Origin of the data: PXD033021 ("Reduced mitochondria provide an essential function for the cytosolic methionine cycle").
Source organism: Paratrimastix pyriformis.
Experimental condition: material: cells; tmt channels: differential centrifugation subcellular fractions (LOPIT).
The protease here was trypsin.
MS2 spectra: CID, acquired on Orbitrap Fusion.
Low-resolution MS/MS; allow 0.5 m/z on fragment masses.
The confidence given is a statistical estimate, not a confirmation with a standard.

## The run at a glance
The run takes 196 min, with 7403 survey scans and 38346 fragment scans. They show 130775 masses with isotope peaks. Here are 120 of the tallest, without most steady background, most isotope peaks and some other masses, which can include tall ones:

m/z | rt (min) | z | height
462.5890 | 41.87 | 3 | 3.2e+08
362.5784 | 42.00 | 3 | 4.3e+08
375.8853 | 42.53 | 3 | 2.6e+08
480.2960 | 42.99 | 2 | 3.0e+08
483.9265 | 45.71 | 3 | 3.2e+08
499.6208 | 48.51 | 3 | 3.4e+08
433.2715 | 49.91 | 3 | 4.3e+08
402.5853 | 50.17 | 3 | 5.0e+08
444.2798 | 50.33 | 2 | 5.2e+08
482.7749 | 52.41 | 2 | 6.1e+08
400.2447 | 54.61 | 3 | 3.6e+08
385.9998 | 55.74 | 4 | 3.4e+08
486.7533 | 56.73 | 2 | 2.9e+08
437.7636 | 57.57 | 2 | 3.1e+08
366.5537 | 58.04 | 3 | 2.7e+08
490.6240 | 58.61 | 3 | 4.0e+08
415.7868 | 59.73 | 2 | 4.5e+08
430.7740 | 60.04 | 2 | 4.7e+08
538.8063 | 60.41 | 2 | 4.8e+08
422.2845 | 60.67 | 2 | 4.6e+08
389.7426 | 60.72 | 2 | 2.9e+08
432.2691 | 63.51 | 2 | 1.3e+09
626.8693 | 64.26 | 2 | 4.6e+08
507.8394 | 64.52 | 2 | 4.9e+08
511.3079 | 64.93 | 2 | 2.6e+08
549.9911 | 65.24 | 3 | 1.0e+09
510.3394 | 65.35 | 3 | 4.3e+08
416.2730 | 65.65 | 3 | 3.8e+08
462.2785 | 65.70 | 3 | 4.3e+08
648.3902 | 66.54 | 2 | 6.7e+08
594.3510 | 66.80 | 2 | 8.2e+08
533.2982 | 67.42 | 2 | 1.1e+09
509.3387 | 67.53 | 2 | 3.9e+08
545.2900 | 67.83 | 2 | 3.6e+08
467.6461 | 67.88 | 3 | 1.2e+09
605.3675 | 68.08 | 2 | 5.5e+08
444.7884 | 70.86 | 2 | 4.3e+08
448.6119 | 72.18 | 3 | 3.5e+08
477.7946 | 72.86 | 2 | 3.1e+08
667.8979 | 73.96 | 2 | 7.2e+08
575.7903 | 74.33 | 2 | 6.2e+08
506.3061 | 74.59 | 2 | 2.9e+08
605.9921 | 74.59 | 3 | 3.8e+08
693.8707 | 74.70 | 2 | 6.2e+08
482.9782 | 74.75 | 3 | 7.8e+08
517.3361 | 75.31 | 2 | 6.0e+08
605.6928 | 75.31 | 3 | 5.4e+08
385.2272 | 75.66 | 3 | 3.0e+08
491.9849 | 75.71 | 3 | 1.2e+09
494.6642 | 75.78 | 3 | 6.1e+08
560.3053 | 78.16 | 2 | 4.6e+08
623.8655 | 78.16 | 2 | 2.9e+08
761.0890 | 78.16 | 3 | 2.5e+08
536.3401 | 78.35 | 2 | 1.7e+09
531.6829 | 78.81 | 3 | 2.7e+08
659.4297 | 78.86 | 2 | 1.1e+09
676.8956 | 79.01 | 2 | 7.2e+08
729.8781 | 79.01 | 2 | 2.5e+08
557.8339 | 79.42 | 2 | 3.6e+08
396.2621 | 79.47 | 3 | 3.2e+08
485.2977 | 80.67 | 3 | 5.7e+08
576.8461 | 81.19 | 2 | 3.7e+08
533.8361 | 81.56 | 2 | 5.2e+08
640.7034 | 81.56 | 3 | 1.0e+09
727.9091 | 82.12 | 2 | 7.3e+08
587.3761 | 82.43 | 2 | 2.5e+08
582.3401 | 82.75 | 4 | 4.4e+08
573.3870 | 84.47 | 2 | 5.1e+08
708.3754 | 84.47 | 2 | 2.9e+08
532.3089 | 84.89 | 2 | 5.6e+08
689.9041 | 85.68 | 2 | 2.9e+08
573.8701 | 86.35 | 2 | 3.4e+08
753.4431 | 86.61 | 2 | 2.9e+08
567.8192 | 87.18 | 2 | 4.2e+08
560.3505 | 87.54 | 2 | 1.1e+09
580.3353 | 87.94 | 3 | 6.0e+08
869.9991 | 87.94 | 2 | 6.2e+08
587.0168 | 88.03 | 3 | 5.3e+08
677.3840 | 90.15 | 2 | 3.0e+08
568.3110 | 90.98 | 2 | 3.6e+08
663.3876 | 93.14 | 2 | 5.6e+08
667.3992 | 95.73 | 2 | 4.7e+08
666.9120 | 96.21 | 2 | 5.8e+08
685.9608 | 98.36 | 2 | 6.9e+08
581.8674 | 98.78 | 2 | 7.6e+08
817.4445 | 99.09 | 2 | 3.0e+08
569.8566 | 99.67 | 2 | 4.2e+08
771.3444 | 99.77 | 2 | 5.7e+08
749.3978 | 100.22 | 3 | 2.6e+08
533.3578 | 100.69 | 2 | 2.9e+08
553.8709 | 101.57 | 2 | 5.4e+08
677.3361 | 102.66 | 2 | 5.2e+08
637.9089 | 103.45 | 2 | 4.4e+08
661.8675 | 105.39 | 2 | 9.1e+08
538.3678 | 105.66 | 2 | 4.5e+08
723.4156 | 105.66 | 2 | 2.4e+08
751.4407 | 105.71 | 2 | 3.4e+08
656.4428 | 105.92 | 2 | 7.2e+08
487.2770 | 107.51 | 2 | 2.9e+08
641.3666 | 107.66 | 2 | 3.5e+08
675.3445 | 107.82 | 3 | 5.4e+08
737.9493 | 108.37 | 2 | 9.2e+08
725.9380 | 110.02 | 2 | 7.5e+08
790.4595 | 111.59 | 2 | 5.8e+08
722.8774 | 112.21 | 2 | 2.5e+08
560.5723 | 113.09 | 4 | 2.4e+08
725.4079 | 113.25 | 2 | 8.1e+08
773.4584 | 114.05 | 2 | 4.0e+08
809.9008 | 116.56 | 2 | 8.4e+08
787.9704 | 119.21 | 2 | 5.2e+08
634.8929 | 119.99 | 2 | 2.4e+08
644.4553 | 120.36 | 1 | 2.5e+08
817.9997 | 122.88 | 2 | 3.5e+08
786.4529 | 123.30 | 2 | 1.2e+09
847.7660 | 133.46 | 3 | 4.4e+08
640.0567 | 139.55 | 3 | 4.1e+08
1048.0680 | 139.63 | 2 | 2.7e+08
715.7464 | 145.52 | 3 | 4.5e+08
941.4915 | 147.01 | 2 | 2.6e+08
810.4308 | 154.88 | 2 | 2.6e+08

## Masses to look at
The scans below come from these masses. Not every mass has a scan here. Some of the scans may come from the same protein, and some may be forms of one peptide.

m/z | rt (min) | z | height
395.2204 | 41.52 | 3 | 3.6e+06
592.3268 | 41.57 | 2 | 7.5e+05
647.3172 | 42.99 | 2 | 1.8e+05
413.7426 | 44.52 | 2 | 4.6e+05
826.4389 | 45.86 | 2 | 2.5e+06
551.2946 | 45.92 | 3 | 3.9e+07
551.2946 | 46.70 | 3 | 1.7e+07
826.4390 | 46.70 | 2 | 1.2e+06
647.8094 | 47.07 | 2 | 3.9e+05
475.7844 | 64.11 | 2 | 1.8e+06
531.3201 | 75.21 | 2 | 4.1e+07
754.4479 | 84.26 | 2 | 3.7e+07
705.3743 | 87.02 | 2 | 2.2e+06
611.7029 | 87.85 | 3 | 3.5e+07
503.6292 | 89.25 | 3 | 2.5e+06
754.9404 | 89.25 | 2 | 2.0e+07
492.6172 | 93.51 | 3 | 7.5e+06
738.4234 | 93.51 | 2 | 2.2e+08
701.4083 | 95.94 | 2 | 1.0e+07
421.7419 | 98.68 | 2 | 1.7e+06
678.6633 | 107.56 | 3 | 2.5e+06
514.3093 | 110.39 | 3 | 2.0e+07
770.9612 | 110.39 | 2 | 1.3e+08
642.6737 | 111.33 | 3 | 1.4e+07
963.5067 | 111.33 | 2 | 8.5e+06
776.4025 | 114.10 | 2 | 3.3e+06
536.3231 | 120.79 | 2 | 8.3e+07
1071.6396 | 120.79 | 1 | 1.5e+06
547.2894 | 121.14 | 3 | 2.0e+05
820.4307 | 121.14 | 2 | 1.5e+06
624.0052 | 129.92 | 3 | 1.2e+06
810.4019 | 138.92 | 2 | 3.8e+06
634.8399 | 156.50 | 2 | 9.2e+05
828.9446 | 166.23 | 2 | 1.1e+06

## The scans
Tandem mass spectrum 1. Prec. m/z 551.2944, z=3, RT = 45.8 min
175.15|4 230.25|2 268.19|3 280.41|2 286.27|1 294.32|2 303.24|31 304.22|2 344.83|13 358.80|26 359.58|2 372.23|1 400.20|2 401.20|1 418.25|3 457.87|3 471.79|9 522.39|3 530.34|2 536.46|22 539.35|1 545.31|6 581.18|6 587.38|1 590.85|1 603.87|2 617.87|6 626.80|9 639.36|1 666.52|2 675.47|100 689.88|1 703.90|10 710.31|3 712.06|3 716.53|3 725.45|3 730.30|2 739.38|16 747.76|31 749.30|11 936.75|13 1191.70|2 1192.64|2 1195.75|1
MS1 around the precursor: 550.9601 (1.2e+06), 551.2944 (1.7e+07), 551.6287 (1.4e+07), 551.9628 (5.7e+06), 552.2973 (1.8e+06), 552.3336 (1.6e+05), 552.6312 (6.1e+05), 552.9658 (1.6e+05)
Assignments: 175.15 -> y1 +R; 303.24 -> y3 +GA; 418.25 -> y4 +N(deam); 581.18 -> y5 +Y; 710.31 -> y6 +E; 294.32 -> b1^2+ +(tmt)-K(tmt); 716.53 -> b2 +E; 358.80 -> b2^2+; 471.79 -> b4^2+ +PE; 536.46 -> b5^2+ +E; 617.87 -> b6^2+ +Y; 675.47 -> b7^2+ +N(deam); 703.90 -> b8^2+ +G; 739.38 -> b9^2+ +A; 666.52 -> b7-18^2+; 545.31 -> parent-18^3+
Best candidate: (tmt)-K(tmt)EPEEYN(deam)GAR
P(correct): 0.99
Source protein: protein disulfide-isomerase (PAPYR_5846, A0ABQ8UI21)

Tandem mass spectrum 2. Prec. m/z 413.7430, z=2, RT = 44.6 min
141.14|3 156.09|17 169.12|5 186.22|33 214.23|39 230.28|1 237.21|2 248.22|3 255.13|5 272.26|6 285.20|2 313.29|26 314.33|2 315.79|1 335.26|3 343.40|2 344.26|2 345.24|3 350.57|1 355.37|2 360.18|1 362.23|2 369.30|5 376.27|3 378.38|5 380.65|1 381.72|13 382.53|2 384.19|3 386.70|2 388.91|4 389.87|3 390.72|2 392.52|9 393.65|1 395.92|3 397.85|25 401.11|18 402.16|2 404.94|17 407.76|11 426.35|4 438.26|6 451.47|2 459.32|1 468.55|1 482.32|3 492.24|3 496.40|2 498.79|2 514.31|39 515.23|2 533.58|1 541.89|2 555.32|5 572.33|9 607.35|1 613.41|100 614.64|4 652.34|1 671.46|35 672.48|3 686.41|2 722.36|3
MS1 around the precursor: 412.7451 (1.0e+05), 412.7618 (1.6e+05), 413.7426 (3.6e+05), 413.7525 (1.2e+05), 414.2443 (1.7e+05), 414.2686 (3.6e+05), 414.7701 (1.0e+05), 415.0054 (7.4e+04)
Assignments: 272.26 -> y2 +PR; 401.11 -> y3 +E; 514.31 -> y4 +L; 613.41 -> y5 +V; 214.23 -> b2 +NV; 313.29 -> b3 +V; 426.35 -> b4 +L; 555.32 -> b5 +E; 255.13 -> y2-17; 384.19 -> y3-17; 186.22 -> a2; 285.20 -> a3; 404.94 -> parent-18^2+; 402.16 -> y3 isotope; 515.23 -> y4 isotope
Best candidate: NVVLEPR
P(correct): 0.95
Source protein: T-complex protein 1 subunit gamma (PAPYR_254, A0ABQ8UV95)

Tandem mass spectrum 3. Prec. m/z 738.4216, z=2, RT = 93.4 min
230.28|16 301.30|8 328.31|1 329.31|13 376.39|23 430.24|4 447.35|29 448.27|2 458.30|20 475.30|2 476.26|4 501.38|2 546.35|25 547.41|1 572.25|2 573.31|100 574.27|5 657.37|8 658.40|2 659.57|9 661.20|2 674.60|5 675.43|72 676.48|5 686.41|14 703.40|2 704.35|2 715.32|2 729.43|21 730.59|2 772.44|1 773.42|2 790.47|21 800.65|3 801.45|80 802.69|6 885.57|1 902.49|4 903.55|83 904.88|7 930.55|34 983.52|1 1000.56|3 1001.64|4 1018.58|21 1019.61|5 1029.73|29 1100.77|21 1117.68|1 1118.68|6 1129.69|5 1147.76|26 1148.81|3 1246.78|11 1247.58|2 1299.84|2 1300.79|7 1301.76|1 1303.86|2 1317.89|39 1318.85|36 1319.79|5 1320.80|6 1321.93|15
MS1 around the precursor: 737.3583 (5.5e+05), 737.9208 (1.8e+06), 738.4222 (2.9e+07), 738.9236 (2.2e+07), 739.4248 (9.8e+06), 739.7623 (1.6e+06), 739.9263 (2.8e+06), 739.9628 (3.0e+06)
Assignments: 376.39 -> y1 +K(tmt); 447.35 -> y2 +A; 546.35 -> y3 +V; 675.43 -> y4 +E; 790.47 -> y5 +D; 903.55 -> y6 +L; 1018.58 -> y7 +D; 1147.76 -> y8 +E; 329.31 -> b1 +(tmt)-V; 458.30 -> b2 +E; 573.31 -> b3 +D; 686.41 -> b4 +L; 801.45 -> b5 +D; 930.55 -> b6 +E; 1029.73 -> b7 +V; 1100.77 -> b8 +A; 657.37 -> y4-18; 772.44 -> y5-18; 885.57 -> y6-18; 1000.56 -> y7-18; 1129.69 -> y8-18; 301.30 -> a1; 902.49 -> a6; 729.43 -> parent-18^2+; 448.27 -> y2 isotope; 547.41 -> y3 isotope; 574.27 -> b3 isotope; 676.48 -> y4 isotope; 1019.61 -> y7 isotope; 1148.81 -> y8 isotope
Best candidate: (tmt)-VEDLDEVAK(tmt)
P(correct): 0.99
Source protein: protein disulfide-isomerase (PAPYR_5846, A0ABQ8UI21)

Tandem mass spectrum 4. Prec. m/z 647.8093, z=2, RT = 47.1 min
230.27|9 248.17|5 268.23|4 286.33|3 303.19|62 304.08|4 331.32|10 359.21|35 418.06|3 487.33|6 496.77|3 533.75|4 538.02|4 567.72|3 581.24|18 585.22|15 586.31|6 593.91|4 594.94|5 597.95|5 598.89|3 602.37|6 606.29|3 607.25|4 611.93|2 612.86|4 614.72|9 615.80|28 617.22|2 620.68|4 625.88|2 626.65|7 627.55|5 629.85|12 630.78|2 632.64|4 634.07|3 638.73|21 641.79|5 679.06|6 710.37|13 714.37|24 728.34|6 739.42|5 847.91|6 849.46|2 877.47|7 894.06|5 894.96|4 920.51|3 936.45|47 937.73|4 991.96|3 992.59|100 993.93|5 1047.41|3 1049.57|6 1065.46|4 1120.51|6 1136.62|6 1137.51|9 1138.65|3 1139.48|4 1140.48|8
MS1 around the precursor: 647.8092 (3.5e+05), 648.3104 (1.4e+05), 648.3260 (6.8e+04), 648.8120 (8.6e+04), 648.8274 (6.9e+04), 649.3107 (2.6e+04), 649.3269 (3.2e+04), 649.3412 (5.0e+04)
Compared with scan 1, the neutral mass is about 357.26 Da lighter. Shared peaks include scan 1's y3, y5 and y6. Shifted by that mass: scan 1's b2 to 359.21 (b1 here).
Assignments: 303.19 -> y3 +GAR; 581.24 -> y5 +YN(deam); 710.37 -> y6 +E; 936.45 -> y8 +PE; 359.21 -> b1 +(tmt)-E; 585.22 -> b3 +PE; 714.37 -> b4 +E; 877.47 -> b5 +Y; 992.59 -> b6 +N(deam); 1049.57 -> b7 +G; 1120.51 -> b8 +A; 331.32 -> a1; 849.46 -> a5; 638.73 -> parent-18^2+; 586.31 -> b3 isotope
Best candidate: (tmt)-EPEEYN(deam)GAR
P(correct): 0.99
Source protein: protein disulfide-isomerase (PAPYR_5846, A0ABQ8UI21)

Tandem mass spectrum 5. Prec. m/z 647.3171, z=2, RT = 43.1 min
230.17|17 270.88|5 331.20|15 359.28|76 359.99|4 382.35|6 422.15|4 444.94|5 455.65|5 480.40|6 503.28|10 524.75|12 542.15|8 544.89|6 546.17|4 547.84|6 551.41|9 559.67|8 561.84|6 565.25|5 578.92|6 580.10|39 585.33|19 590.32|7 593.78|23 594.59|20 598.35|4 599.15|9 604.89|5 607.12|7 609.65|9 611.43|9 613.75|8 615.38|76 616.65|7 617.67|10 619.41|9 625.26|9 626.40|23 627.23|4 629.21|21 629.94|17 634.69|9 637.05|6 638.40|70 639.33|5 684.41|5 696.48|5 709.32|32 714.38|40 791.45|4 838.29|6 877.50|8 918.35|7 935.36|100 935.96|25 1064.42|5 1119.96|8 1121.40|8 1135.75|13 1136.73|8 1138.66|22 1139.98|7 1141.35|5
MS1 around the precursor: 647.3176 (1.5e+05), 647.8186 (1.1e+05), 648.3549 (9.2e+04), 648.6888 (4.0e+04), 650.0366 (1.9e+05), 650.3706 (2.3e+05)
Against scan 4, this peptide measures about 0.98 Da lighter. Shared peaks include scan 4's b1, b3, b4 and b5.
Assignments: 580.10 -> y5; 709.32 -> y6 +E; 838.29 -> y7 +E; 935.36 -> y8 +P; 359.28 -> b1 +(tmt)-E; 585.33 -> b3 +PE; 714.38 -> b4 +E; 877.50 -> b5 +Y; 918.35 -> y8-17; 696.48 -> b4-18; 331.20 -> a1; 638.40 -> parent-18^2+
Best candidate: (tmt)-EPEEYNGAR
P(correct): 0.99
Source protein: protein disulfide-isomerase (PAPYR_5846, A0ABQ8UI21)

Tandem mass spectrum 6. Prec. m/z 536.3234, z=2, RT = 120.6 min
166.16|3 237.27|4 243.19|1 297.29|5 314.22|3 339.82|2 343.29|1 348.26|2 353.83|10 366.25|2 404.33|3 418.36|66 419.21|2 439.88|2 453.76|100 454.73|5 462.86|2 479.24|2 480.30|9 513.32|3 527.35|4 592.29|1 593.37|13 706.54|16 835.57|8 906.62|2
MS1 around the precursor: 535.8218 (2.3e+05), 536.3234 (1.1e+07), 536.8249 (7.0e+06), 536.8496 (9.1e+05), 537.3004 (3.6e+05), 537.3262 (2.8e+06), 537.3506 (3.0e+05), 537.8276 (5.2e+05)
Assignments: 166.16 -> y1 +F; 237.27 -> y2 +A; 366.25 -> y3 +E; 479.24 -> y4 +L; 343.29 -> b1 +(tmt)-I; 480.30 -> b2 +H; 593.37 -> b3 +I; 706.54 -> b4 +L; 353.83 -> b4^2+; 835.57 -> b5 +E; 418.36 -> b5^2+; 906.62 -> b6 +A; 453.76 -> b6^2+; 348.26 -> y3-18; 527.35 -> parent-18^2+
Best candidate: (tmt)-IHILEAF
P(correct): 0.99
Source protein: protein disulfide-isomerase (PAPYR_5846, A0ABQ8UI21)

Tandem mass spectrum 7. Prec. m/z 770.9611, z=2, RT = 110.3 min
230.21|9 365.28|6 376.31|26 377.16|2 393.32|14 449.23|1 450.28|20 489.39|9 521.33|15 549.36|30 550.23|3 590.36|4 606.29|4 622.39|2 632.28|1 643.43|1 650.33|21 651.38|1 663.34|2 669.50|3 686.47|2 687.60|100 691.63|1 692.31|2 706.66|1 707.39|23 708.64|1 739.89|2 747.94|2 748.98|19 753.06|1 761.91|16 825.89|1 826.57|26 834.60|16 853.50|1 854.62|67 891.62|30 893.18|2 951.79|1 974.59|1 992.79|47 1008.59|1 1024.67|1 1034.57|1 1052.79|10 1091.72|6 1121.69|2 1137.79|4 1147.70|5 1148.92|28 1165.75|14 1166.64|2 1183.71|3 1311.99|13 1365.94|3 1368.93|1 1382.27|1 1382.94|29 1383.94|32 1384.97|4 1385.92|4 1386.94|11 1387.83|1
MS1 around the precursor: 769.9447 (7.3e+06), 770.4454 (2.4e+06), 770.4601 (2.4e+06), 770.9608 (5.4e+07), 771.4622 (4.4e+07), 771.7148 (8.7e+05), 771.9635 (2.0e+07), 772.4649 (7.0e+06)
Assignments: 376.31 -> y1 +K(tmt); 489.39 -> y2 +I; 590.36 -> y3 +T; 687.60 -> y4 +P; 834.60 -> y5 +F; 891.62 -> y6 +G; 992.79 -> y7 +T; 1091.72 -> y8 +V; 1148.92 -> y9 +G; 393.32 -> b1 +(tmt)-Y; 450.28 -> b2 +G; 549.36 -> b3 +V; 650.33 -> b4 +T; 707.39 -> b5 +G; 854.62 -> b6 +F; 1052.79 -> b8 +PT; 1165.75 -> b9 +I; 669.50 -> y4-18; 1034.57 -> b8-18; 1147.70 -> b9-18; 365.28 -> a1; 521.33 -> a3; 622.39 -> a4; 826.57 -> a6; 1137.79 -> a9; 761.91 -> parent-18^2+; 377.16 -> y1 isotope; 550.23 -> b3 isotope; 651.38 -> b4 isotope; 1166.64 -> b9 isotope
Best candidate: (tmt)-YGVTGFPTIK(tmt)
P(correct): 0.99
Source protein: protein disulfide-isomerase (PAPYR_5846, A0ABQ8UI21)

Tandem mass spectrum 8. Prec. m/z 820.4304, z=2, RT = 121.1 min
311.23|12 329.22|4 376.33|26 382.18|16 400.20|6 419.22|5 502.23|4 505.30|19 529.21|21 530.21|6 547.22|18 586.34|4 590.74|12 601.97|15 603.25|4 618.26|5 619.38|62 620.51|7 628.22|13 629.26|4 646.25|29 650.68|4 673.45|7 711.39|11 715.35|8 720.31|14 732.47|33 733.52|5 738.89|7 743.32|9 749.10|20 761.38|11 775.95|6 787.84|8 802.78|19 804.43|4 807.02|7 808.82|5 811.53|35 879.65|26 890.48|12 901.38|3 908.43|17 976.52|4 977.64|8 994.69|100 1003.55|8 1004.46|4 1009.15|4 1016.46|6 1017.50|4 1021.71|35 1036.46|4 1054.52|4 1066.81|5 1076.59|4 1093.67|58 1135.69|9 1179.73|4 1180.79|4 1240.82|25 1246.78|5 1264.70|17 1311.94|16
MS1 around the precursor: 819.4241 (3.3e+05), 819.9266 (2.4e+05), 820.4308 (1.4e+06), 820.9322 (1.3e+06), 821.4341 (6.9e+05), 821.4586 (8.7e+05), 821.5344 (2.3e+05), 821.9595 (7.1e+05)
Assignments: 376.33 -> y1 +K(tmt); 505.30 -> y2 +E; 619.38 -> y3 +N; 732.47 -> y4 +L; 879.65 -> y5 +F; 994.69 -> y6 +D; 1093.67 -> y7 +V; 1240.82 -> y8 +F; 1311.94 -> y9 +A; 720.31 -> y10^2+ +Q; 329.22 -> b3 +EAQ; 400.20 -> b4 +A; 547.22 -> b5 +F; 646.25 -> b6 +V; 761.38 -> b7 +D; 908.43 -> b8 +F; 1021.71 -> b9 +L; 1135.69 -> b10 +N; 1264.70 -> b11 +E; 715.35 -> y4-17; 976.52 -> y6-18; 977.64 -> y6-17; 1076.59 -> y7-17; 311.23 -> b3-18; 382.18 -> b4-18; 529.21 -> b5-18; 628.22 -> b6-18; 743.32 -> b7-18; 890.48 -> b8-18; 1003.55 -> b9-18; 1246.78 -> b11-18; 811.53 -> parent-18^2+; 620.51 -> y3 isotope; 733.52 -> y4 isotope
Best candidate: EAQAFVDFLNEK(tmt)
P(correct): 0.99
Source protein: protein disulfide-isomerase (PAPYR_5846, A0ABQ8UI21)

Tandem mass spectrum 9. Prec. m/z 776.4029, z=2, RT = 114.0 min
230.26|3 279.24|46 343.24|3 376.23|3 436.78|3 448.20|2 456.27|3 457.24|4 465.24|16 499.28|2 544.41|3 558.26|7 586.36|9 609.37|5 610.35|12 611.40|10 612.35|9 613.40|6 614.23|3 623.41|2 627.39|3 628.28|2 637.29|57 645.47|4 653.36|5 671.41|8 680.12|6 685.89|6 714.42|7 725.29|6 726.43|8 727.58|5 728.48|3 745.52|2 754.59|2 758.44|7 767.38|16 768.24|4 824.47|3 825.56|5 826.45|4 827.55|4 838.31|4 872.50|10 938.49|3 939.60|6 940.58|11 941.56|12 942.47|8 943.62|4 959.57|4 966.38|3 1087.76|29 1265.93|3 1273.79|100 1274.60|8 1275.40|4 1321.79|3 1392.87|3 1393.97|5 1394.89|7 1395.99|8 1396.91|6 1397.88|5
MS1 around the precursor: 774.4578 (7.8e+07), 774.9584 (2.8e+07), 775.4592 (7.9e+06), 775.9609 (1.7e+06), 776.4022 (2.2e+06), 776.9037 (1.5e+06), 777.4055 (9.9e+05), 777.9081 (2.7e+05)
Assignments: 279.24 -> y2 +PY; 465.24 -> y3 +W; 838.31 -> y7; 966.38 -> y8 +Q; 586.36 -> b4; 714.42 -> b5 +Q; 872.50 -> b7 +GT; 959.57 -> b8 +S; 1087.76 -> b9 +Q; 1273.79 -> b10 +W; 448.20 -> y3-17; 941.56 -> b8-18; 767.38 -> parent-18^2+; 1274.60 -> b10 isotope
Best candidate: (tmt)-AATIQGTSQWPY
P(correct): 0.99
Source protein: T-complex protein 1 subunit gamma (PAPYR_254, A0ABQ8UV95)

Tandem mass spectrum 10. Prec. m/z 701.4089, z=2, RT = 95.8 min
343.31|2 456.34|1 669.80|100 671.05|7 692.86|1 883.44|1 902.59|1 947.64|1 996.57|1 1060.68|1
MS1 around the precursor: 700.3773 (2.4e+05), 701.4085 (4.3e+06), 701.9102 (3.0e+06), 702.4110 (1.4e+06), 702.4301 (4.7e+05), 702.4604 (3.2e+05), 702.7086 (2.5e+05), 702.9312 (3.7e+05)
Assignments: 343.31 -> b1 +(tmt)-L; 456.34 -> b2 +L
Best candidate: (tmt)-LLGGALM(ox)PTAGR
P(correct): 0.60
Source protein: protein disulfide-isomerase (PAPYR_5846, A0ABQ8UI21), if the peptide is right

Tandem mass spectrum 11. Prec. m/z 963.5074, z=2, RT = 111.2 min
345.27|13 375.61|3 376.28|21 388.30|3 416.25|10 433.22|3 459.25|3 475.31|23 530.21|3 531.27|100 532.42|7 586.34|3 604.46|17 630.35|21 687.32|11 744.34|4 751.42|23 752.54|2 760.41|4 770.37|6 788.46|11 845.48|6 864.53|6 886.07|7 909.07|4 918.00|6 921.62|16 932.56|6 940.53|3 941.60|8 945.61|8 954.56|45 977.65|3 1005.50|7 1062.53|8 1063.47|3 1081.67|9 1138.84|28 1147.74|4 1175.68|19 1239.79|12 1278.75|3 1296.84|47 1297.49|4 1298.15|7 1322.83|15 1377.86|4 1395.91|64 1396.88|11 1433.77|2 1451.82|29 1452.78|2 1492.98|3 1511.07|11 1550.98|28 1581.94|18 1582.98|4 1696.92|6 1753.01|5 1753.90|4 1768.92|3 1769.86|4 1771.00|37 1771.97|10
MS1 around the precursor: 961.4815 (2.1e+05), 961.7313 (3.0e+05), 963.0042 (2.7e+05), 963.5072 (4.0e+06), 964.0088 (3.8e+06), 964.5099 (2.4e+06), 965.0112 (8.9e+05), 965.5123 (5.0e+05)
Assignments: 376.28 -> y1 +K(tmt); 475.31 -> y2 +V; 604.46 -> y3 +E; 751.42 -> y4 +F; 864.53 -> y5 +L; 921.62 -> y6 +G; 1081.67 -> y7 +C(cam); 1138.84 -> y8 +G; 1239.79 -> y9 +T; 1296.84 -> y10 +G; 1395.91 -> y11 +V; 1511.07 -> y12 +D; 1581.94 -> y13 +A; 345.27 -> b1 +(tmt)-D; 416.25 -> b2 +A; 531.27 -> b3 +D; 630.35 -> b4 +V; 687.32 -> b5 +G; 788.46 -> b6 +T; 845.48 -> b7 +G; 1005.50 -> b8 +C(cam); 1062.53 -> b9 +G; 1175.68 -> b10 +L; 1322.83 -> b11 +F; 1451.82 -> b12 +E; 1550.98 -> b13 +V; 586.34 -> y3-18; 1278.75 -> y10-18; 1377.86 -> y11-18; 1492.98 -> y12-18; 770.37 -> b6-18; 1433.77 -> b12-18; 388.30 -> a2; 760.41 -> a6; 954.56 -> parent-18^2+; 532.42 -> b3 isotope; 752.54 -> y4 isotope; 1063.47 -> b9 isotope; 1396.88 -> y11 isotope; 1452.78 -> b12 isotope; 1582.98 -> y13 isotope
Best candidate: (tmt)-DADVGTGC(cam)GLFEVK(tmt)
P(correct): 0.99
Source protein: T-complex protein 1 subunit gamma (PAPYR_254, A0ABQ8UV95)

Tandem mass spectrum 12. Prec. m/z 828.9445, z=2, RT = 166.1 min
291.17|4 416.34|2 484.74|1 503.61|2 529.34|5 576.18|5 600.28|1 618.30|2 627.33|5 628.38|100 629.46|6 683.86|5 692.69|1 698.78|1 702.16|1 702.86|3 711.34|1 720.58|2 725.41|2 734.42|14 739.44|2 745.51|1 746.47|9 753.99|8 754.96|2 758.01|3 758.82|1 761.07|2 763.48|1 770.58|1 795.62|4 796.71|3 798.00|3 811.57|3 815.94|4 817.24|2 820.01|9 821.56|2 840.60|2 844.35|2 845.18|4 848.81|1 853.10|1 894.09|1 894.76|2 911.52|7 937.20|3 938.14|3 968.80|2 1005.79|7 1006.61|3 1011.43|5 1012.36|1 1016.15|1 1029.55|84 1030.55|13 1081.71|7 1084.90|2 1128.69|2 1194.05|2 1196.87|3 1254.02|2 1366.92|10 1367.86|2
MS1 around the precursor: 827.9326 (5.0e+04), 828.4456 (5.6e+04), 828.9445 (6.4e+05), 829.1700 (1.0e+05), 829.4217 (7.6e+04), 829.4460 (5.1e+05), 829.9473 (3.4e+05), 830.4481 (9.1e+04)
Assignments: 291.17 -> y3 +TGN; 576.18 -> y6 +DGL; 746.47 -> y8 +GL; 1029.55 -> y10 +PW; 1128.69 -> y11 +V; 529.34 -> b3 +(tmt)-GEL; 628.38 -> b4 +V; 725.41 -> b5 +P; 911.52 -> b6 +W; 1081.71 -> b8 +GL; 1366.92 -> b11 +DGL; 820.01 -> parent-18^2+; 629.46 -> b4 isotope; 1030.55 -> y10 isotope; 1367.86 -> b11 isotope
Best candidate: (tmt)-GELVPWGLDGLTGN
P(correct): 0.99
Source protein: T-complex protein 1 subunit gamma (PAPYR_254, A0ABQ8UV95)

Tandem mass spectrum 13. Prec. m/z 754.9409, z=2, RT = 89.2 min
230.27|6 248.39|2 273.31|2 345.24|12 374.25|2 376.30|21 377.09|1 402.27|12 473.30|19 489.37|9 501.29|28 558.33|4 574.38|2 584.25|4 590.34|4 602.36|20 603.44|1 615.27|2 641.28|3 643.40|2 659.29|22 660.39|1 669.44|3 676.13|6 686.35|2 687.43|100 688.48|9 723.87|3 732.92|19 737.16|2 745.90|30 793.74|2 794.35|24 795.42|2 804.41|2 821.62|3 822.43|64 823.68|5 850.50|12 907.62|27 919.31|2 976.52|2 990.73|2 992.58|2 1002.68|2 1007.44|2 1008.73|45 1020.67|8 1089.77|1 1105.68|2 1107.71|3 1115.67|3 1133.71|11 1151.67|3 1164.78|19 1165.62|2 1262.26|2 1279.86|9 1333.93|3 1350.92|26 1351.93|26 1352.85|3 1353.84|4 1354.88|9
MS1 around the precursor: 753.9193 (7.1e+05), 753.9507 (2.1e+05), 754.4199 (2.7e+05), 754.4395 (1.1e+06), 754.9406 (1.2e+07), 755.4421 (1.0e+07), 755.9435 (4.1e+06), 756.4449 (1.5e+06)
Assignments: 376.30 -> y1 +K(tmt); 489.37 -> y2 +L; 590.34 -> y3 +T; 687.43 -> y4 +P; 850.50 -> y5 +Y; 907.62 -> y6 +G; 1008.73 -> y7 +T; 1107.71 -> y8 +V; 1164.78 -> y9 +G; 345.24 -> b1 +(tmt)-N(deam); 402.27 -> b2 +G; 501.29 -> b3 +V; 602.36 -> b4 +T; 659.29 -> b5 +G; 822.43 -> b6 +Y; 1020.67 -> b8 +PT; 1133.71 -> b9 +L; 669.44 -> y4-18; 990.73 -> y7-18; 584.25 -> b4-18; 641.28 -> b5-18; 804.41 -> b6-18; 1115.67 -> b9-18; 374.25 -> a2; 473.30 -> a3; 992.58 -> a8; 1105.68 -> a9; 745.90 -> parent-18^2+; 603.44 -> b4 isotope; 660.39 -> b5 isotope; 688.48 -> y4 isotope; 1165.62 -> y9 isotope
Best candidate: (tmt)-N(deam)GVTGYPTLK(tmt)
P(correct): 0.99
Source protein: protein disulfide-isomerase (PAPYR_5846, A0ABQ8UI21)

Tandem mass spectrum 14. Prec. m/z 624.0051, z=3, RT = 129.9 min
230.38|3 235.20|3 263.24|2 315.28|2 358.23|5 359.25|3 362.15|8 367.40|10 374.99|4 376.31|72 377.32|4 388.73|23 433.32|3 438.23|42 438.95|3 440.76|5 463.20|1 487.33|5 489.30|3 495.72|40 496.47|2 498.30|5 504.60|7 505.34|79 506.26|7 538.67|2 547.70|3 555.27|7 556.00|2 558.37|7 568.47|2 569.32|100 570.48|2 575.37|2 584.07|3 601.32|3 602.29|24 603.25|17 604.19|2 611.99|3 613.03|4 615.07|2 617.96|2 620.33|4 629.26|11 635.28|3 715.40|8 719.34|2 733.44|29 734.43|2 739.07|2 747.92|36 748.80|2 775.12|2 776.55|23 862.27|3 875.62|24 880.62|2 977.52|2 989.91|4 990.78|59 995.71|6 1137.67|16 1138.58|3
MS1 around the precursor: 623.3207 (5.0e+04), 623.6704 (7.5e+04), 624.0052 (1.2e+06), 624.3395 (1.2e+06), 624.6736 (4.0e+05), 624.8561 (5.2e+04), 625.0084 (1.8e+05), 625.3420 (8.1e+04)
Assignments: 376.31 -> y1 +K(tmt); 505.34 -> y2 +E; 620.33 -> y3 +N(deam); 733.44 -> y4 +L; 367.40 -> y4^2+; 880.62 -> y5 +F; 995.71 -> y6 +D; 498.30 -> y6^2+; 558.37 -> b3 +(tmt)-EAQ; 629.26 -> b4 +A; 776.55 -> b5 +F; 388.73 -> b5^2+; 875.62 -> b6 +V; 438.23 -> b6^2+; 990.78 -> b7 +D; 495.72 -> b7^2+; 1137.67 -> b8 +F; 569.32 -> b8^2+; 747.92 -> b11^2+ +LN(deam)E; 602.29 -> y3-18; 715.40 -> y4-18; 377.32 -> y1 isotope; 506.26 -> y2 isotope; 734.43 -> y4 isotope; 1138.58 -> b8 isotope
Best candidate: (tmt)-EAQAFVDFLN(deam)EK(tmt)
P(correct): 0.98
Source protein: protein disulfide-isomerase (PAPYR_5846, A0ABQ8UI21)

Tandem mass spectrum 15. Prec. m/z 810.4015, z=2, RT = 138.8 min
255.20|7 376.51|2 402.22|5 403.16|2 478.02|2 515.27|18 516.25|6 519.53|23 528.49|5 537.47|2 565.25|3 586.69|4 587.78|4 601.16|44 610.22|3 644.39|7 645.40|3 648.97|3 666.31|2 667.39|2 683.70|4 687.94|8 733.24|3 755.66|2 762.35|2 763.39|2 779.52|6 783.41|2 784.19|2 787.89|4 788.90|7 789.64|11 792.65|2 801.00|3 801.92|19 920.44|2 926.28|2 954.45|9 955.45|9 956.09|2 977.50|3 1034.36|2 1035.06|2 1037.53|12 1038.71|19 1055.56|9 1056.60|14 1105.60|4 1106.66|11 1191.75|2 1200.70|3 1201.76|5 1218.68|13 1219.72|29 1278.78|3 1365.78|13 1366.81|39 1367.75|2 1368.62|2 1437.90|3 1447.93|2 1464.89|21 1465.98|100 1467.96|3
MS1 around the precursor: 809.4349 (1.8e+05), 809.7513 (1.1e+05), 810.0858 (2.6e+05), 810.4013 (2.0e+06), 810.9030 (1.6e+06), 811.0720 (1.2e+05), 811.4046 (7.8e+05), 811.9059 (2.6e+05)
Assignments: 255.20 -> y2 +VH; 402.22 -> y3 +F; 565.25 -> y4 +Y; 666.31 -> y5 +T; 1105.60 -> y8 +EYF; 515.27 -> b3 +(tmt)-IGD; 644.39 -> b4 +E; 954.45 -> b6 +YF; 1055.56 -> b7 +T; 1218.68 -> b8 +Y; 1365.78 -> b9 +F; 1464.89 -> b10 +V; 789.64 -> b5-18; 1037.53 -> b7-18; 1200.70 -> b8-18; 779.52 -> a5; 403.16 -> y3 isotope; 516.25 -> b3 isotope; 645.40 -> b4 isotope
Best candidate: (tmt)-IGDEYFTYFVH
P(correct): 0.99
Source protein: T-complex protein 1 subunit gamma (PAPYR_254, A0ABQ8UV95)

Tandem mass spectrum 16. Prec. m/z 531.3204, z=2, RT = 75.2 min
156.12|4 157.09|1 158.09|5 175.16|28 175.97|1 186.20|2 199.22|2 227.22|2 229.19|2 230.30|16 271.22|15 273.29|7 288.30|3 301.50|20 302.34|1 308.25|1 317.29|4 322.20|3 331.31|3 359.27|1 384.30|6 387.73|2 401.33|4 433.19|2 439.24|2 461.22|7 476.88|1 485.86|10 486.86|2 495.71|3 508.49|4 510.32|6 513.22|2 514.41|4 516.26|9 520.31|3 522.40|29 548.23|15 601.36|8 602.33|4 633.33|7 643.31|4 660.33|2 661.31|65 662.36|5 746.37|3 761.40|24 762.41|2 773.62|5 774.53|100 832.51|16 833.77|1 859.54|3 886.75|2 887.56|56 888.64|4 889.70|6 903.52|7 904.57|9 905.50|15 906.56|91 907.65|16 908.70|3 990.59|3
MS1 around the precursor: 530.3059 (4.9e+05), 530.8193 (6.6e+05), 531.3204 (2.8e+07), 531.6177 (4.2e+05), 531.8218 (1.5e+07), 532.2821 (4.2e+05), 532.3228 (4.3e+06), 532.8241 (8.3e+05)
Assignments: 175.16 -> y1 +R; 288.30 -> y2 +L; 401.33 -> y3 +L; 514.41 -> y4 +L; 601.36 -> y5 +S; 301.50 -> y5^2+; 761.40 -> y6 +C(cam); 461.22 -> b2 +(tmt)-AC(cam); 548.23 -> b3 +S; 661.31 -> b4 +L; 774.53 -> b5 +L; 887.56 -> b6 +L; 158.09 -> y1-17; 271.22 -> y2-17; 384.30 -> y3-17; 643.31 -> b4-18; 273.29 -> a1; 433.19 -> a2; 520.31 -> a3; 633.33 -> a4; 859.54 -> a6; 522.40 -> parent-18^2+; 602.33 -> y5 isotope; 662.36 -> b4 isotope; 762.41 -> y6 isotope; 888.64 -> b6 isotope
Best candidate: (tmt)-AC(cam)SLLLR
P(correct): 0.50
Also possible: (tmt)-AC(cam)SIILR (confidence 0.50)
Mass alone cannot separate the I and L versions.
Source protein: T-complex protein 1 subunit gamma (PAPYR_254, A0ABQ8UV95)

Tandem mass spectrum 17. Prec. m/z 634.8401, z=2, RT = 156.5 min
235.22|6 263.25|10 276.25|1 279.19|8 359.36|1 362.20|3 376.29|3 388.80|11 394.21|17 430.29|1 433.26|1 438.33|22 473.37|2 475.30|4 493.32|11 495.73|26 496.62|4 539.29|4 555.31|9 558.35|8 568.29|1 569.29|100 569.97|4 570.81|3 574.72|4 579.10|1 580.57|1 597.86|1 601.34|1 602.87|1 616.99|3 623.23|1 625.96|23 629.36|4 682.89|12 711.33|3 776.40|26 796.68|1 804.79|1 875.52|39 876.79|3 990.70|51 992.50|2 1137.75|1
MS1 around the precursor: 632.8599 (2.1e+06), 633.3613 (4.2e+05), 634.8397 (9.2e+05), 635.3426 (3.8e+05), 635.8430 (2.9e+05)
Against scan 14, this peptide measures about 601.33 Da lighter. The peaks in common include that scan's b3, b4, b5, b6 and b7. Moved by the same mass: scan 14's y5 to 279.19 (y2 here), y6 to 394.21 (y3 here).
Assignments: 279.19 -> y2 +FL; 394.21 -> y3 +D; 493.32 -> y4 +V; 711.33 -> y6 +AF; 430.29 -> b2 +(tmt)-EA; 558.35 -> b3 +Q; 629.36 -> b4 +A; 776.40 -> b5 +F; 875.52 -> b6 +V; 990.70 -> b7 +D; 376.29 -> y3-18; 475.30 -> y4-18; 625.96 -> parent-18^2+
Best candidate: (tmt)-EAQAFVDFL
P(correct): 0.99
Source protein: protein disulfide-isomerase (PAPYR_5846, A0ABQ8UI21)

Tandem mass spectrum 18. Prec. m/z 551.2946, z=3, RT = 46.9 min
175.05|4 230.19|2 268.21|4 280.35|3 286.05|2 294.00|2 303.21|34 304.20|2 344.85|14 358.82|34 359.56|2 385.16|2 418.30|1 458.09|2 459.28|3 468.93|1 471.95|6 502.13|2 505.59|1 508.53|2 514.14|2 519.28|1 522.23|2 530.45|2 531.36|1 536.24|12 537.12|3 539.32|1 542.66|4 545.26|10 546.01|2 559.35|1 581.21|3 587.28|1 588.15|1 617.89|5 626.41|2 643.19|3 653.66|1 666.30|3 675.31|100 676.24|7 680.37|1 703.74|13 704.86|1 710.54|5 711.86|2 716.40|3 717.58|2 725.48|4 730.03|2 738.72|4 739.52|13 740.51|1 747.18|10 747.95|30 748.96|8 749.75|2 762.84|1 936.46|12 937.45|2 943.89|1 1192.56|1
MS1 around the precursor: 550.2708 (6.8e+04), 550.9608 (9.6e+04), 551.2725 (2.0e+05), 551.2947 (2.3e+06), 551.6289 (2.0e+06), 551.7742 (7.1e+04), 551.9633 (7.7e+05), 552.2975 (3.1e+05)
Same precursor as scan 1. Recurring here: that scan's b5^2+, b6^2+, b7^2+, b8^2+, b9^2+, y1, y3 and y5.
Assignments: 175.05 -> y1 +R; 303.21 -> y3 +GA; 581.21 -> y5 +YN(deam); 936.46 -> y8 +PEE; 716.40 -> b2 +(tmt)-K(tmt)E; 358.82 -> b2^2+; 471.95 -> b4^2+ +PE; 536.24 -> b5^2+ +E; 617.89 -> b6^2+ +Y; 675.31 -> b7^2+ +N(deam); 703.74 -> b8^2+ +G; 739.52 -> b9^2+ +A; 286.05 -> y3-17; 666.30 -> b7-18^2+; 545.26 -> parent-18^3+; 717.58 -> b2 isotope; 937.45 -> y8 isotope
Best candidate: (tmt)-K(tmt)EPEEYN(deam)GAR
P(correct): 0.99
Source protein: protein disulfide-isomerase (PAPYR_5846, A0ABQ8UI21)

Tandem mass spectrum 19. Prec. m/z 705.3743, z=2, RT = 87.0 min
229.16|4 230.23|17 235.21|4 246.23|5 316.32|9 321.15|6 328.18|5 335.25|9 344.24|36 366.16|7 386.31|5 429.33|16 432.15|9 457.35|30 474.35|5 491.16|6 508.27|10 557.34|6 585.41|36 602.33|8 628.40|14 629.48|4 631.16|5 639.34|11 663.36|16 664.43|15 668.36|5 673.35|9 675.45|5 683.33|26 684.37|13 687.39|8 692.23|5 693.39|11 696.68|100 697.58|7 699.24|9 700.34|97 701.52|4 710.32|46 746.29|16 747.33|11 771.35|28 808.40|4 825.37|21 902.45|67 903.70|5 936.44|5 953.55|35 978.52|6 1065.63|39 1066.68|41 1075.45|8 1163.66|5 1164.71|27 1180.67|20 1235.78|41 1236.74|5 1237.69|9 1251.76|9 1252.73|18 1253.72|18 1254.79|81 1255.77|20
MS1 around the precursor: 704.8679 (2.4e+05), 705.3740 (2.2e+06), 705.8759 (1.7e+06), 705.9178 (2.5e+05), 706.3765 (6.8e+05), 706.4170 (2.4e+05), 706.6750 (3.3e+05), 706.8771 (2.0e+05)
Assignments: 246.23 -> y2 +AR; 508.27 -> y4 +YV; 639.34 -> y5 +M; 710.32 -> y6 +A; 825.37 -> y7 +D; 953.55 -> y8 +Q; 1066.68 -> y9 +L; 344.24 -> b1 +(tmt)-N; 457.35 -> b2 +L; 585.41 -> b3 +Q; 700.34 -> b4 +D; 771.35 -> b5 +A; 902.45 -> b6 +M; 1065.63 -> b7 +Y; 1164.71 -> b8 +V; 1235.78 -> b9 +A; 229.16 -> y2-17; 328.18 -> y3-17; 491.16 -> y4-17; 693.39 -> y6-17; 808.40 -> y7-17; 936.44 -> y8-17; 683.33 -> b4-17; 316.32 -> a1; 429.33 -> a2; 557.34 -> a3; 696.68 -> parent-18^2+; 684.37 -> b4-17 isotope; 701.52 -> b4 isotope; 1236.74 -> b9 isotope
Best candidate: (tmt)-NLQDAMYVAR
P(correct): 0.99
Source protein: T-complex protein 1 subunit gamma (PAPYR_254, A0ABQ8UV95)

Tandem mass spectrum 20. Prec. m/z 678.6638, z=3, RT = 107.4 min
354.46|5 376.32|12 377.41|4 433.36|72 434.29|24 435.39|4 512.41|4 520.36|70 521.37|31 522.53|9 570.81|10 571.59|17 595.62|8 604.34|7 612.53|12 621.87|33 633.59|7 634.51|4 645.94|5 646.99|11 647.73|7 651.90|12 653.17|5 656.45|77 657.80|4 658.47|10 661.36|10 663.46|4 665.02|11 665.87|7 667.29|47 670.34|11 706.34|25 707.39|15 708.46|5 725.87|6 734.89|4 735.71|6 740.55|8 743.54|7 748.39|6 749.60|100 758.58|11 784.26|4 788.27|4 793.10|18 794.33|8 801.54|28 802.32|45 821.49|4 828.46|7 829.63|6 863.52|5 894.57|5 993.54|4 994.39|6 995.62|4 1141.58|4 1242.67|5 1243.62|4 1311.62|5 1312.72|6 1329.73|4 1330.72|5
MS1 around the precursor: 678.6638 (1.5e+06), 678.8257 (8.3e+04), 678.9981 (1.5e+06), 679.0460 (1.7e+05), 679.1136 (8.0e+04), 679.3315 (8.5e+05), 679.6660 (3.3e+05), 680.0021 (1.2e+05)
Assignments: 376.32 -> y1 +K(tmt); 433.36 -> y2 +G; 520.36 -> y3 +S; 706.34 -> y4 +W; 894.57 -> y6 +TS; 993.54 -> b7; 570.81 -> b8^2+ +M(ox); 665.02 -> b10^2+ +TS; 801.54 -> b12^2+ +WS; 612.53 -> b9-18^2+; 377.41 -> y1 isotope; 434.29 -> y2 isotope; 707.39 -> y4 isotope
Best candidate: (tmt)-VASMEDMM(ox)TSWSGK(tmt)
P(correct): 0.95
Source protein: protein disulfide-isomerase (PAPYR_5846, A0ABQ8UI21)

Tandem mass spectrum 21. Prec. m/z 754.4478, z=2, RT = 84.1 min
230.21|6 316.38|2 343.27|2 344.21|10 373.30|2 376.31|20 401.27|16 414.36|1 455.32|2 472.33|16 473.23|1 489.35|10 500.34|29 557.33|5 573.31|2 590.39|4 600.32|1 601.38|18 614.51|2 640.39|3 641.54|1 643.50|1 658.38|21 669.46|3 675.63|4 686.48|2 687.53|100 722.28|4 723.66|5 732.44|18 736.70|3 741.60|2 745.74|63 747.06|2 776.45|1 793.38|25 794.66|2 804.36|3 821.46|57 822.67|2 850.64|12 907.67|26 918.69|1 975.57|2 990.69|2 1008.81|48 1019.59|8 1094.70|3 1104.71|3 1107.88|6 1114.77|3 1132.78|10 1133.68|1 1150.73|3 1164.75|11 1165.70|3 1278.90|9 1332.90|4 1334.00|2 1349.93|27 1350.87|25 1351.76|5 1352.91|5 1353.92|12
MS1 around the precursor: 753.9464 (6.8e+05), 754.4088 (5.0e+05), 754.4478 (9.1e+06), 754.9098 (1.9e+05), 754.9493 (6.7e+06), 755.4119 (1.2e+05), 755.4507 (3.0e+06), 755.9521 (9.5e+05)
Against scan 13, this peptide measures about 0.99 Da lighter. Shared peaks include that scan's y1, y2, y3, y4, y5, y6, y7 and y9.
Assignments: 376.31 -> y1 +K(tmt); 489.35 -> y2 +L; 590.39 -> y3 +T; 687.53 -> y4 +P; 850.64 -> y5 +Y; 907.67 -> y6 +G; 1008.81 -> y7 +T; 1164.75 -> y9 +GV; 344.21 -> b1 +(tmt)-N; 401.27 -> b2 +G; 500.34 -> b3 +V; 601.38 -> b4 +T; 658.38 -> b5 +G; 821.46 -> b6 +Y; 1019.59 -> b8 +PT; 1132.78 -> b9 +L; 669.46 -> y4-18; 640.39 -> b5-18; 804.36 -> b6-17; 1114.77 -> b9-18; 316.38 -> a1; 373.30 -> a2; 472.33 -> a3; 1104.71 -> a9; 745.74 -> parent-18^2+; 641.54 -> b5-18 isotope; 1133.68 -> b9 isotope; 1165.70 -> y9 isotope
Best candidate: (tmt)-NGVTGYPTLK(tmt)
P(correct): 0.99
Source protein: protein disulfide-isomerase (PAPYR_5846, A0ABQ8UI21)

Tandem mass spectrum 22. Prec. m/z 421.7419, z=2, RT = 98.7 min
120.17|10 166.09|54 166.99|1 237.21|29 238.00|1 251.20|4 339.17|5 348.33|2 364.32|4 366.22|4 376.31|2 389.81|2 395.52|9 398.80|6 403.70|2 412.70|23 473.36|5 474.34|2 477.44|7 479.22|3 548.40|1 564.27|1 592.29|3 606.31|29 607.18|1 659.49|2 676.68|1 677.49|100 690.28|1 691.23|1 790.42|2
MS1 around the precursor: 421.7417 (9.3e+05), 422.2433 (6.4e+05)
Compared with scan 6, this peptide measures about 229.16 Da lighter. The peaks in common include scan 6's y1, y2, y3 and y4. Moved by the same mass: scan 6's b2 to 251.20, b3 to 364.32, b4 to 477.44, b5 to 606.31, b6 to 677.49.
Assignments: 166.09 -> y1 +F; 237.21 -> y2 +A; 366.22 -> y3 +E; 479.22 -> y4 +L; 592.29 -> y5 +I; 251.20 -> b2 +IH; 364.32 -> b3 +I; 477.44 -> b4 +L; 606.31 -> b5 +E; 677.49 -> b6 +A; 348.33 -> y3-18; 659.49 -> b6-18; 412.70 -> parent-18^2+; 120.17 -> imm. F; 607.18 -> b5 isotope
Best candidate: IHILEAF
P(correct): 0.99
Source protein: protein disulfide-isomerase (PAPYR_5846, A0ABQ8UI21)

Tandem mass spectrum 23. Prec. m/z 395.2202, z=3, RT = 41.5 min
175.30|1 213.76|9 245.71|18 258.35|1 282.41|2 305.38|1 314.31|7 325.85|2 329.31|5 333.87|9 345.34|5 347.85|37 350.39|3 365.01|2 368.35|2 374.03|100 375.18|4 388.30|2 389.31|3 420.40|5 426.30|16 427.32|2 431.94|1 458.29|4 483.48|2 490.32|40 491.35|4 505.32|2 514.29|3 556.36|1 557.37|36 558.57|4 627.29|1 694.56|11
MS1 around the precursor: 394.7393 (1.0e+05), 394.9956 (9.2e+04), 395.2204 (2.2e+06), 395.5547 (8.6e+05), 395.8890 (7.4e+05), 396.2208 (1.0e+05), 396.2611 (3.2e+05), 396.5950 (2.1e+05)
Assignments: 490.32 -> y4; 245.71 -> y4^2+; 314.31 -> y5^2+ +H; 420.40 -> y7^2+ +IV; 345.34 -> b1 +(tmt)-D; 458.29 -> b2 +I; 557.37 -> b3 +V; 694.56 -> b4 +H; 347.85 -> b4^2+; 505.32 -> b7^2+ +PAM(ox); 491.35 -> y4 isotope
Best candidate: (tmt)-DIVHPAM(ox)R
P(correct): 0.99
Source protein: T-complex protein 1 subunit gamma (PAPYR_254, A0ABQ8UV95)

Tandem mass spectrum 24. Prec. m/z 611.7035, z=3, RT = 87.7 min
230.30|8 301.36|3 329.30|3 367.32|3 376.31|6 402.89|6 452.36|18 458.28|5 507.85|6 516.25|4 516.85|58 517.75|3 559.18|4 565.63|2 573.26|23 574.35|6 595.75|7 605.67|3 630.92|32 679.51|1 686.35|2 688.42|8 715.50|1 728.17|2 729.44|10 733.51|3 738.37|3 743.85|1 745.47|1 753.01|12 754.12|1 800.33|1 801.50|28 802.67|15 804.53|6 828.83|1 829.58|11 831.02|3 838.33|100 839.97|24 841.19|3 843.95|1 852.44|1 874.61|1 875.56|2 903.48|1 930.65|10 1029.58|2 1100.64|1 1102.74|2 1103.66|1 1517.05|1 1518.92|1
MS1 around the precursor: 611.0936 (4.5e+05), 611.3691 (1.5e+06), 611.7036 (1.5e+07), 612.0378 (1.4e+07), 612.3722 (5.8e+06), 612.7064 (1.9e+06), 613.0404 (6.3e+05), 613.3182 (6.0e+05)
Against scan 3, this peptide measures about 357.26 Da heavier. The peaks in common include that scan's b2, b3, b4, b5, b6, b7, b8 and y1. Moved by the same mass: that scan's y2 to 804.53 (y3 here).
Assignments: 376.31 -> y1 +K(tmt); 733.51 -> y2 +K(tmt); 367.32 -> y2^2+; 804.53 -> y3 +A; 402.89 -> y3^2+; 452.36 -> y4^2+ +V; 516.85 -> y5^2+ +E; 630.92 -> y7^2+ +LD; 688.42 -> y8^2+ +D; 753.01 -> y9^2+ +E; 329.30 -> b1 +(tmt)-V; 458.28 -> b2 +E; 573.26 -> b3 +D; 686.35 -> b4 +L; 801.50 -> b5 +D; 930.65 -> b6 +E; 1029.58 -> b7 +V; 1100.64 -> b8 +A; 729.44 -> b9^2+ +K(tmt); 507.85 -> y5-18^2+; 301.36 -> a1; 605.67 -> parent-18^3+; 802.67 -> b5 isotope
Best candidate: (tmt)-VEDLDEVAK(tmt)K(tmt)
P(correct): 0.99
Source protein: protein disulfide-isomerase (PAPYR_5846, A0ABQ8UI21)

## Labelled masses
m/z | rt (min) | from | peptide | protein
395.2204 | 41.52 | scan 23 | (tmt)-DIVHPAM(ox)R | T-complex protein 1 subunit gamma (A0ABQ8UV95)
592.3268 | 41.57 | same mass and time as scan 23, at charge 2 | (tmt)-DIVHPAM(ox)R | T-complex protein 1 subunit gamma (A0ABQ8UV95)
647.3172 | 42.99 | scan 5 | (tmt)-EPEEYNGAR | protein disulfide-isomerase (A0ABQ8UI21)
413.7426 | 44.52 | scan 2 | NVVLEPR | T-complex protein 1 subunit gamma (A0ABQ8UV95)
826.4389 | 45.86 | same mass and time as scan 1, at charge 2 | (tmt)-K(tmt)EPEEYN(deam)GAR | protein disulfide-isomerase (A0ABQ8UI21)
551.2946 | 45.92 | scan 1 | (tmt)-K(tmt)EPEEYN(deam)GAR | protein disulfide-isomerase (A0ABQ8UI21)
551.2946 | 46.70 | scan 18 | (tmt)-K(tmt)EPEEYN(deam)GAR | protein disulfide-isomerase (A0ABQ8UI21)
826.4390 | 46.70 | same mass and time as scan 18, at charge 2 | (tmt)-K(tmt)EPEEYN(deam)GAR | protein disulfide-isomerase (A0ABQ8UI21)
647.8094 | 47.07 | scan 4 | (tmt)-EPEEYN(deam)GAR | protein disulfide-isomerase (A0ABQ8UI21)
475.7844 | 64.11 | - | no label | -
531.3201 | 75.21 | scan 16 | (tmt)-AC(cam)SLLLR (I or L uncertain) | T-complex protein 1 subunit gamma (A0ABQ8UV95)
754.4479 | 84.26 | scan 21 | (tmt)-NGVTGYPTLK(tmt) | protein disulfide-isomerase (A0ABQ8UI21)
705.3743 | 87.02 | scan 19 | (tmt)-NLQDAMYVAR | T-complex protein 1 subunit gamma (A0ABQ8UV95)
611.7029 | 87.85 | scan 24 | (tmt)-VEDLDEVAK(tmt)K(tmt) | protein disulfide-isomerase (A0ABQ8UI21)
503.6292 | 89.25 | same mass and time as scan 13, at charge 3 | (tmt)-N(deam)GVTGYPTLK(tmt) | protein disulfide-isomerase (A0ABQ8UI21)
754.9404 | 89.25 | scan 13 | (tmt)-N(deam)GVTGYPTLK(tmt) | protein disulfide-isomerase (A0ABQ8UI21)
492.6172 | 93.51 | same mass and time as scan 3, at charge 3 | (tmt)-VEDLDEVAK(tmt) | protein disulfide-isomerase (A0ABQ8UI21)
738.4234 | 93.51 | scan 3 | (tmt)-VEDLDEVAK(tmt) | protein disulfide-isomerase (A0ABQ8UI21)
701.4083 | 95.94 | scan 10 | (tmt)-LLGGALM(ox)PTAGR (uncertain) | protein disulfide-isomerase (A0ABQ8UI21), if the peptide is right
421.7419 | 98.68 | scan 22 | IHILEAF | protein disulfide-isomerase (A0ABQ8UI21)
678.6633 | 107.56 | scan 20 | (tmt)-VASMEDMM(ox)TSWSGK(tmt) | protein disulfide-isomerase (A0ABQ8UI21)
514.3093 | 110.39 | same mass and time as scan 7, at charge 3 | (tmt)-YGVTGFPTIK(tmt) | protein disulfide-isomerase (A0ABQ8UI21)
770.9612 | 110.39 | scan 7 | (tmt)-YGVTGFPTIK(tmt) | protein disulfide-isomerase (A0ABQ8UI21)
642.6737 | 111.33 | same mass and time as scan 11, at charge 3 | (tmt)-DADVGTGC(cam)GLFEVK(tmt) | T-complex protein 1 subunit gamma (A0ABQ8UV95)
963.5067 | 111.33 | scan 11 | (tmt)-DADVGTGC(cam)GLFEVK(tmt) | T-complex protein 1 subunit gamma (A0ABQ8UV95)
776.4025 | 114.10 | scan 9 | (tmt)-AATIQGTSQWPY | T-complex protein 1 subunit gamma (A0ABQ8UV95)
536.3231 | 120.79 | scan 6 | (tmt)-IHILEAF | protein disulfide-isomerase (A0ABQ8UI21)
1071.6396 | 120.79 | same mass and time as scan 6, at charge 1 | (tmt)-IHILEAF | protein disulfide-isomerase (A0ABQ8UI21)
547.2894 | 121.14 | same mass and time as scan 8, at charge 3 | EAQAFVDFLNEK(tmt) | protein disulfide-isomerase (A0ABQ8UI21)
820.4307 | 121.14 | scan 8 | EAQAFVDFLNEK(tmt) | protein disulfide-isomerase (A0ABQ8UI21)
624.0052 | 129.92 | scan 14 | (tmt)-EAQAFVDFLN(deam)EK(tmt) | protein disulfide-isomerase (A0ABQ8UI21)
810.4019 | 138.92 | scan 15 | (tmt)-IGDEYFTYFVH | T-complex protein 1 subunit gamma (A0ABQ8UV95)
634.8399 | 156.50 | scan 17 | (tmt)-EAQAFVDFL | protein disulfide-isomerase (A0ABQ8UI21)
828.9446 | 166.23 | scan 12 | (tmt)-GELVPWGLDGLTGN | T-complex protein 1 subunit gamma (A0ABQ8UV95)

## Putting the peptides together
- Scans 1, 3, 4, 5, 6, 7, 8, 13, 14, 17, 18, 20, 21, 22 and 24: 10 peptides of protein disulfide-isomerase (PAPYR_5846, A0ABQ8UI21). These scans cover residues 91-100, 209-218, 225-246, 264-273, 293-306 and 351-357 of its 357 residues. Scan 10 may belong here too.
- Scans 2, 9, 11, 12, 15, 16, 19 and 23: 8 peptides of T-complex protein 1 subunit gamma (PAPYR_254, A0ABQ8UV95). These scans cover residues 234-241, 351-364, 366-376, 382-388, 401-417, 437-448 and 488-501 of its 564 residues.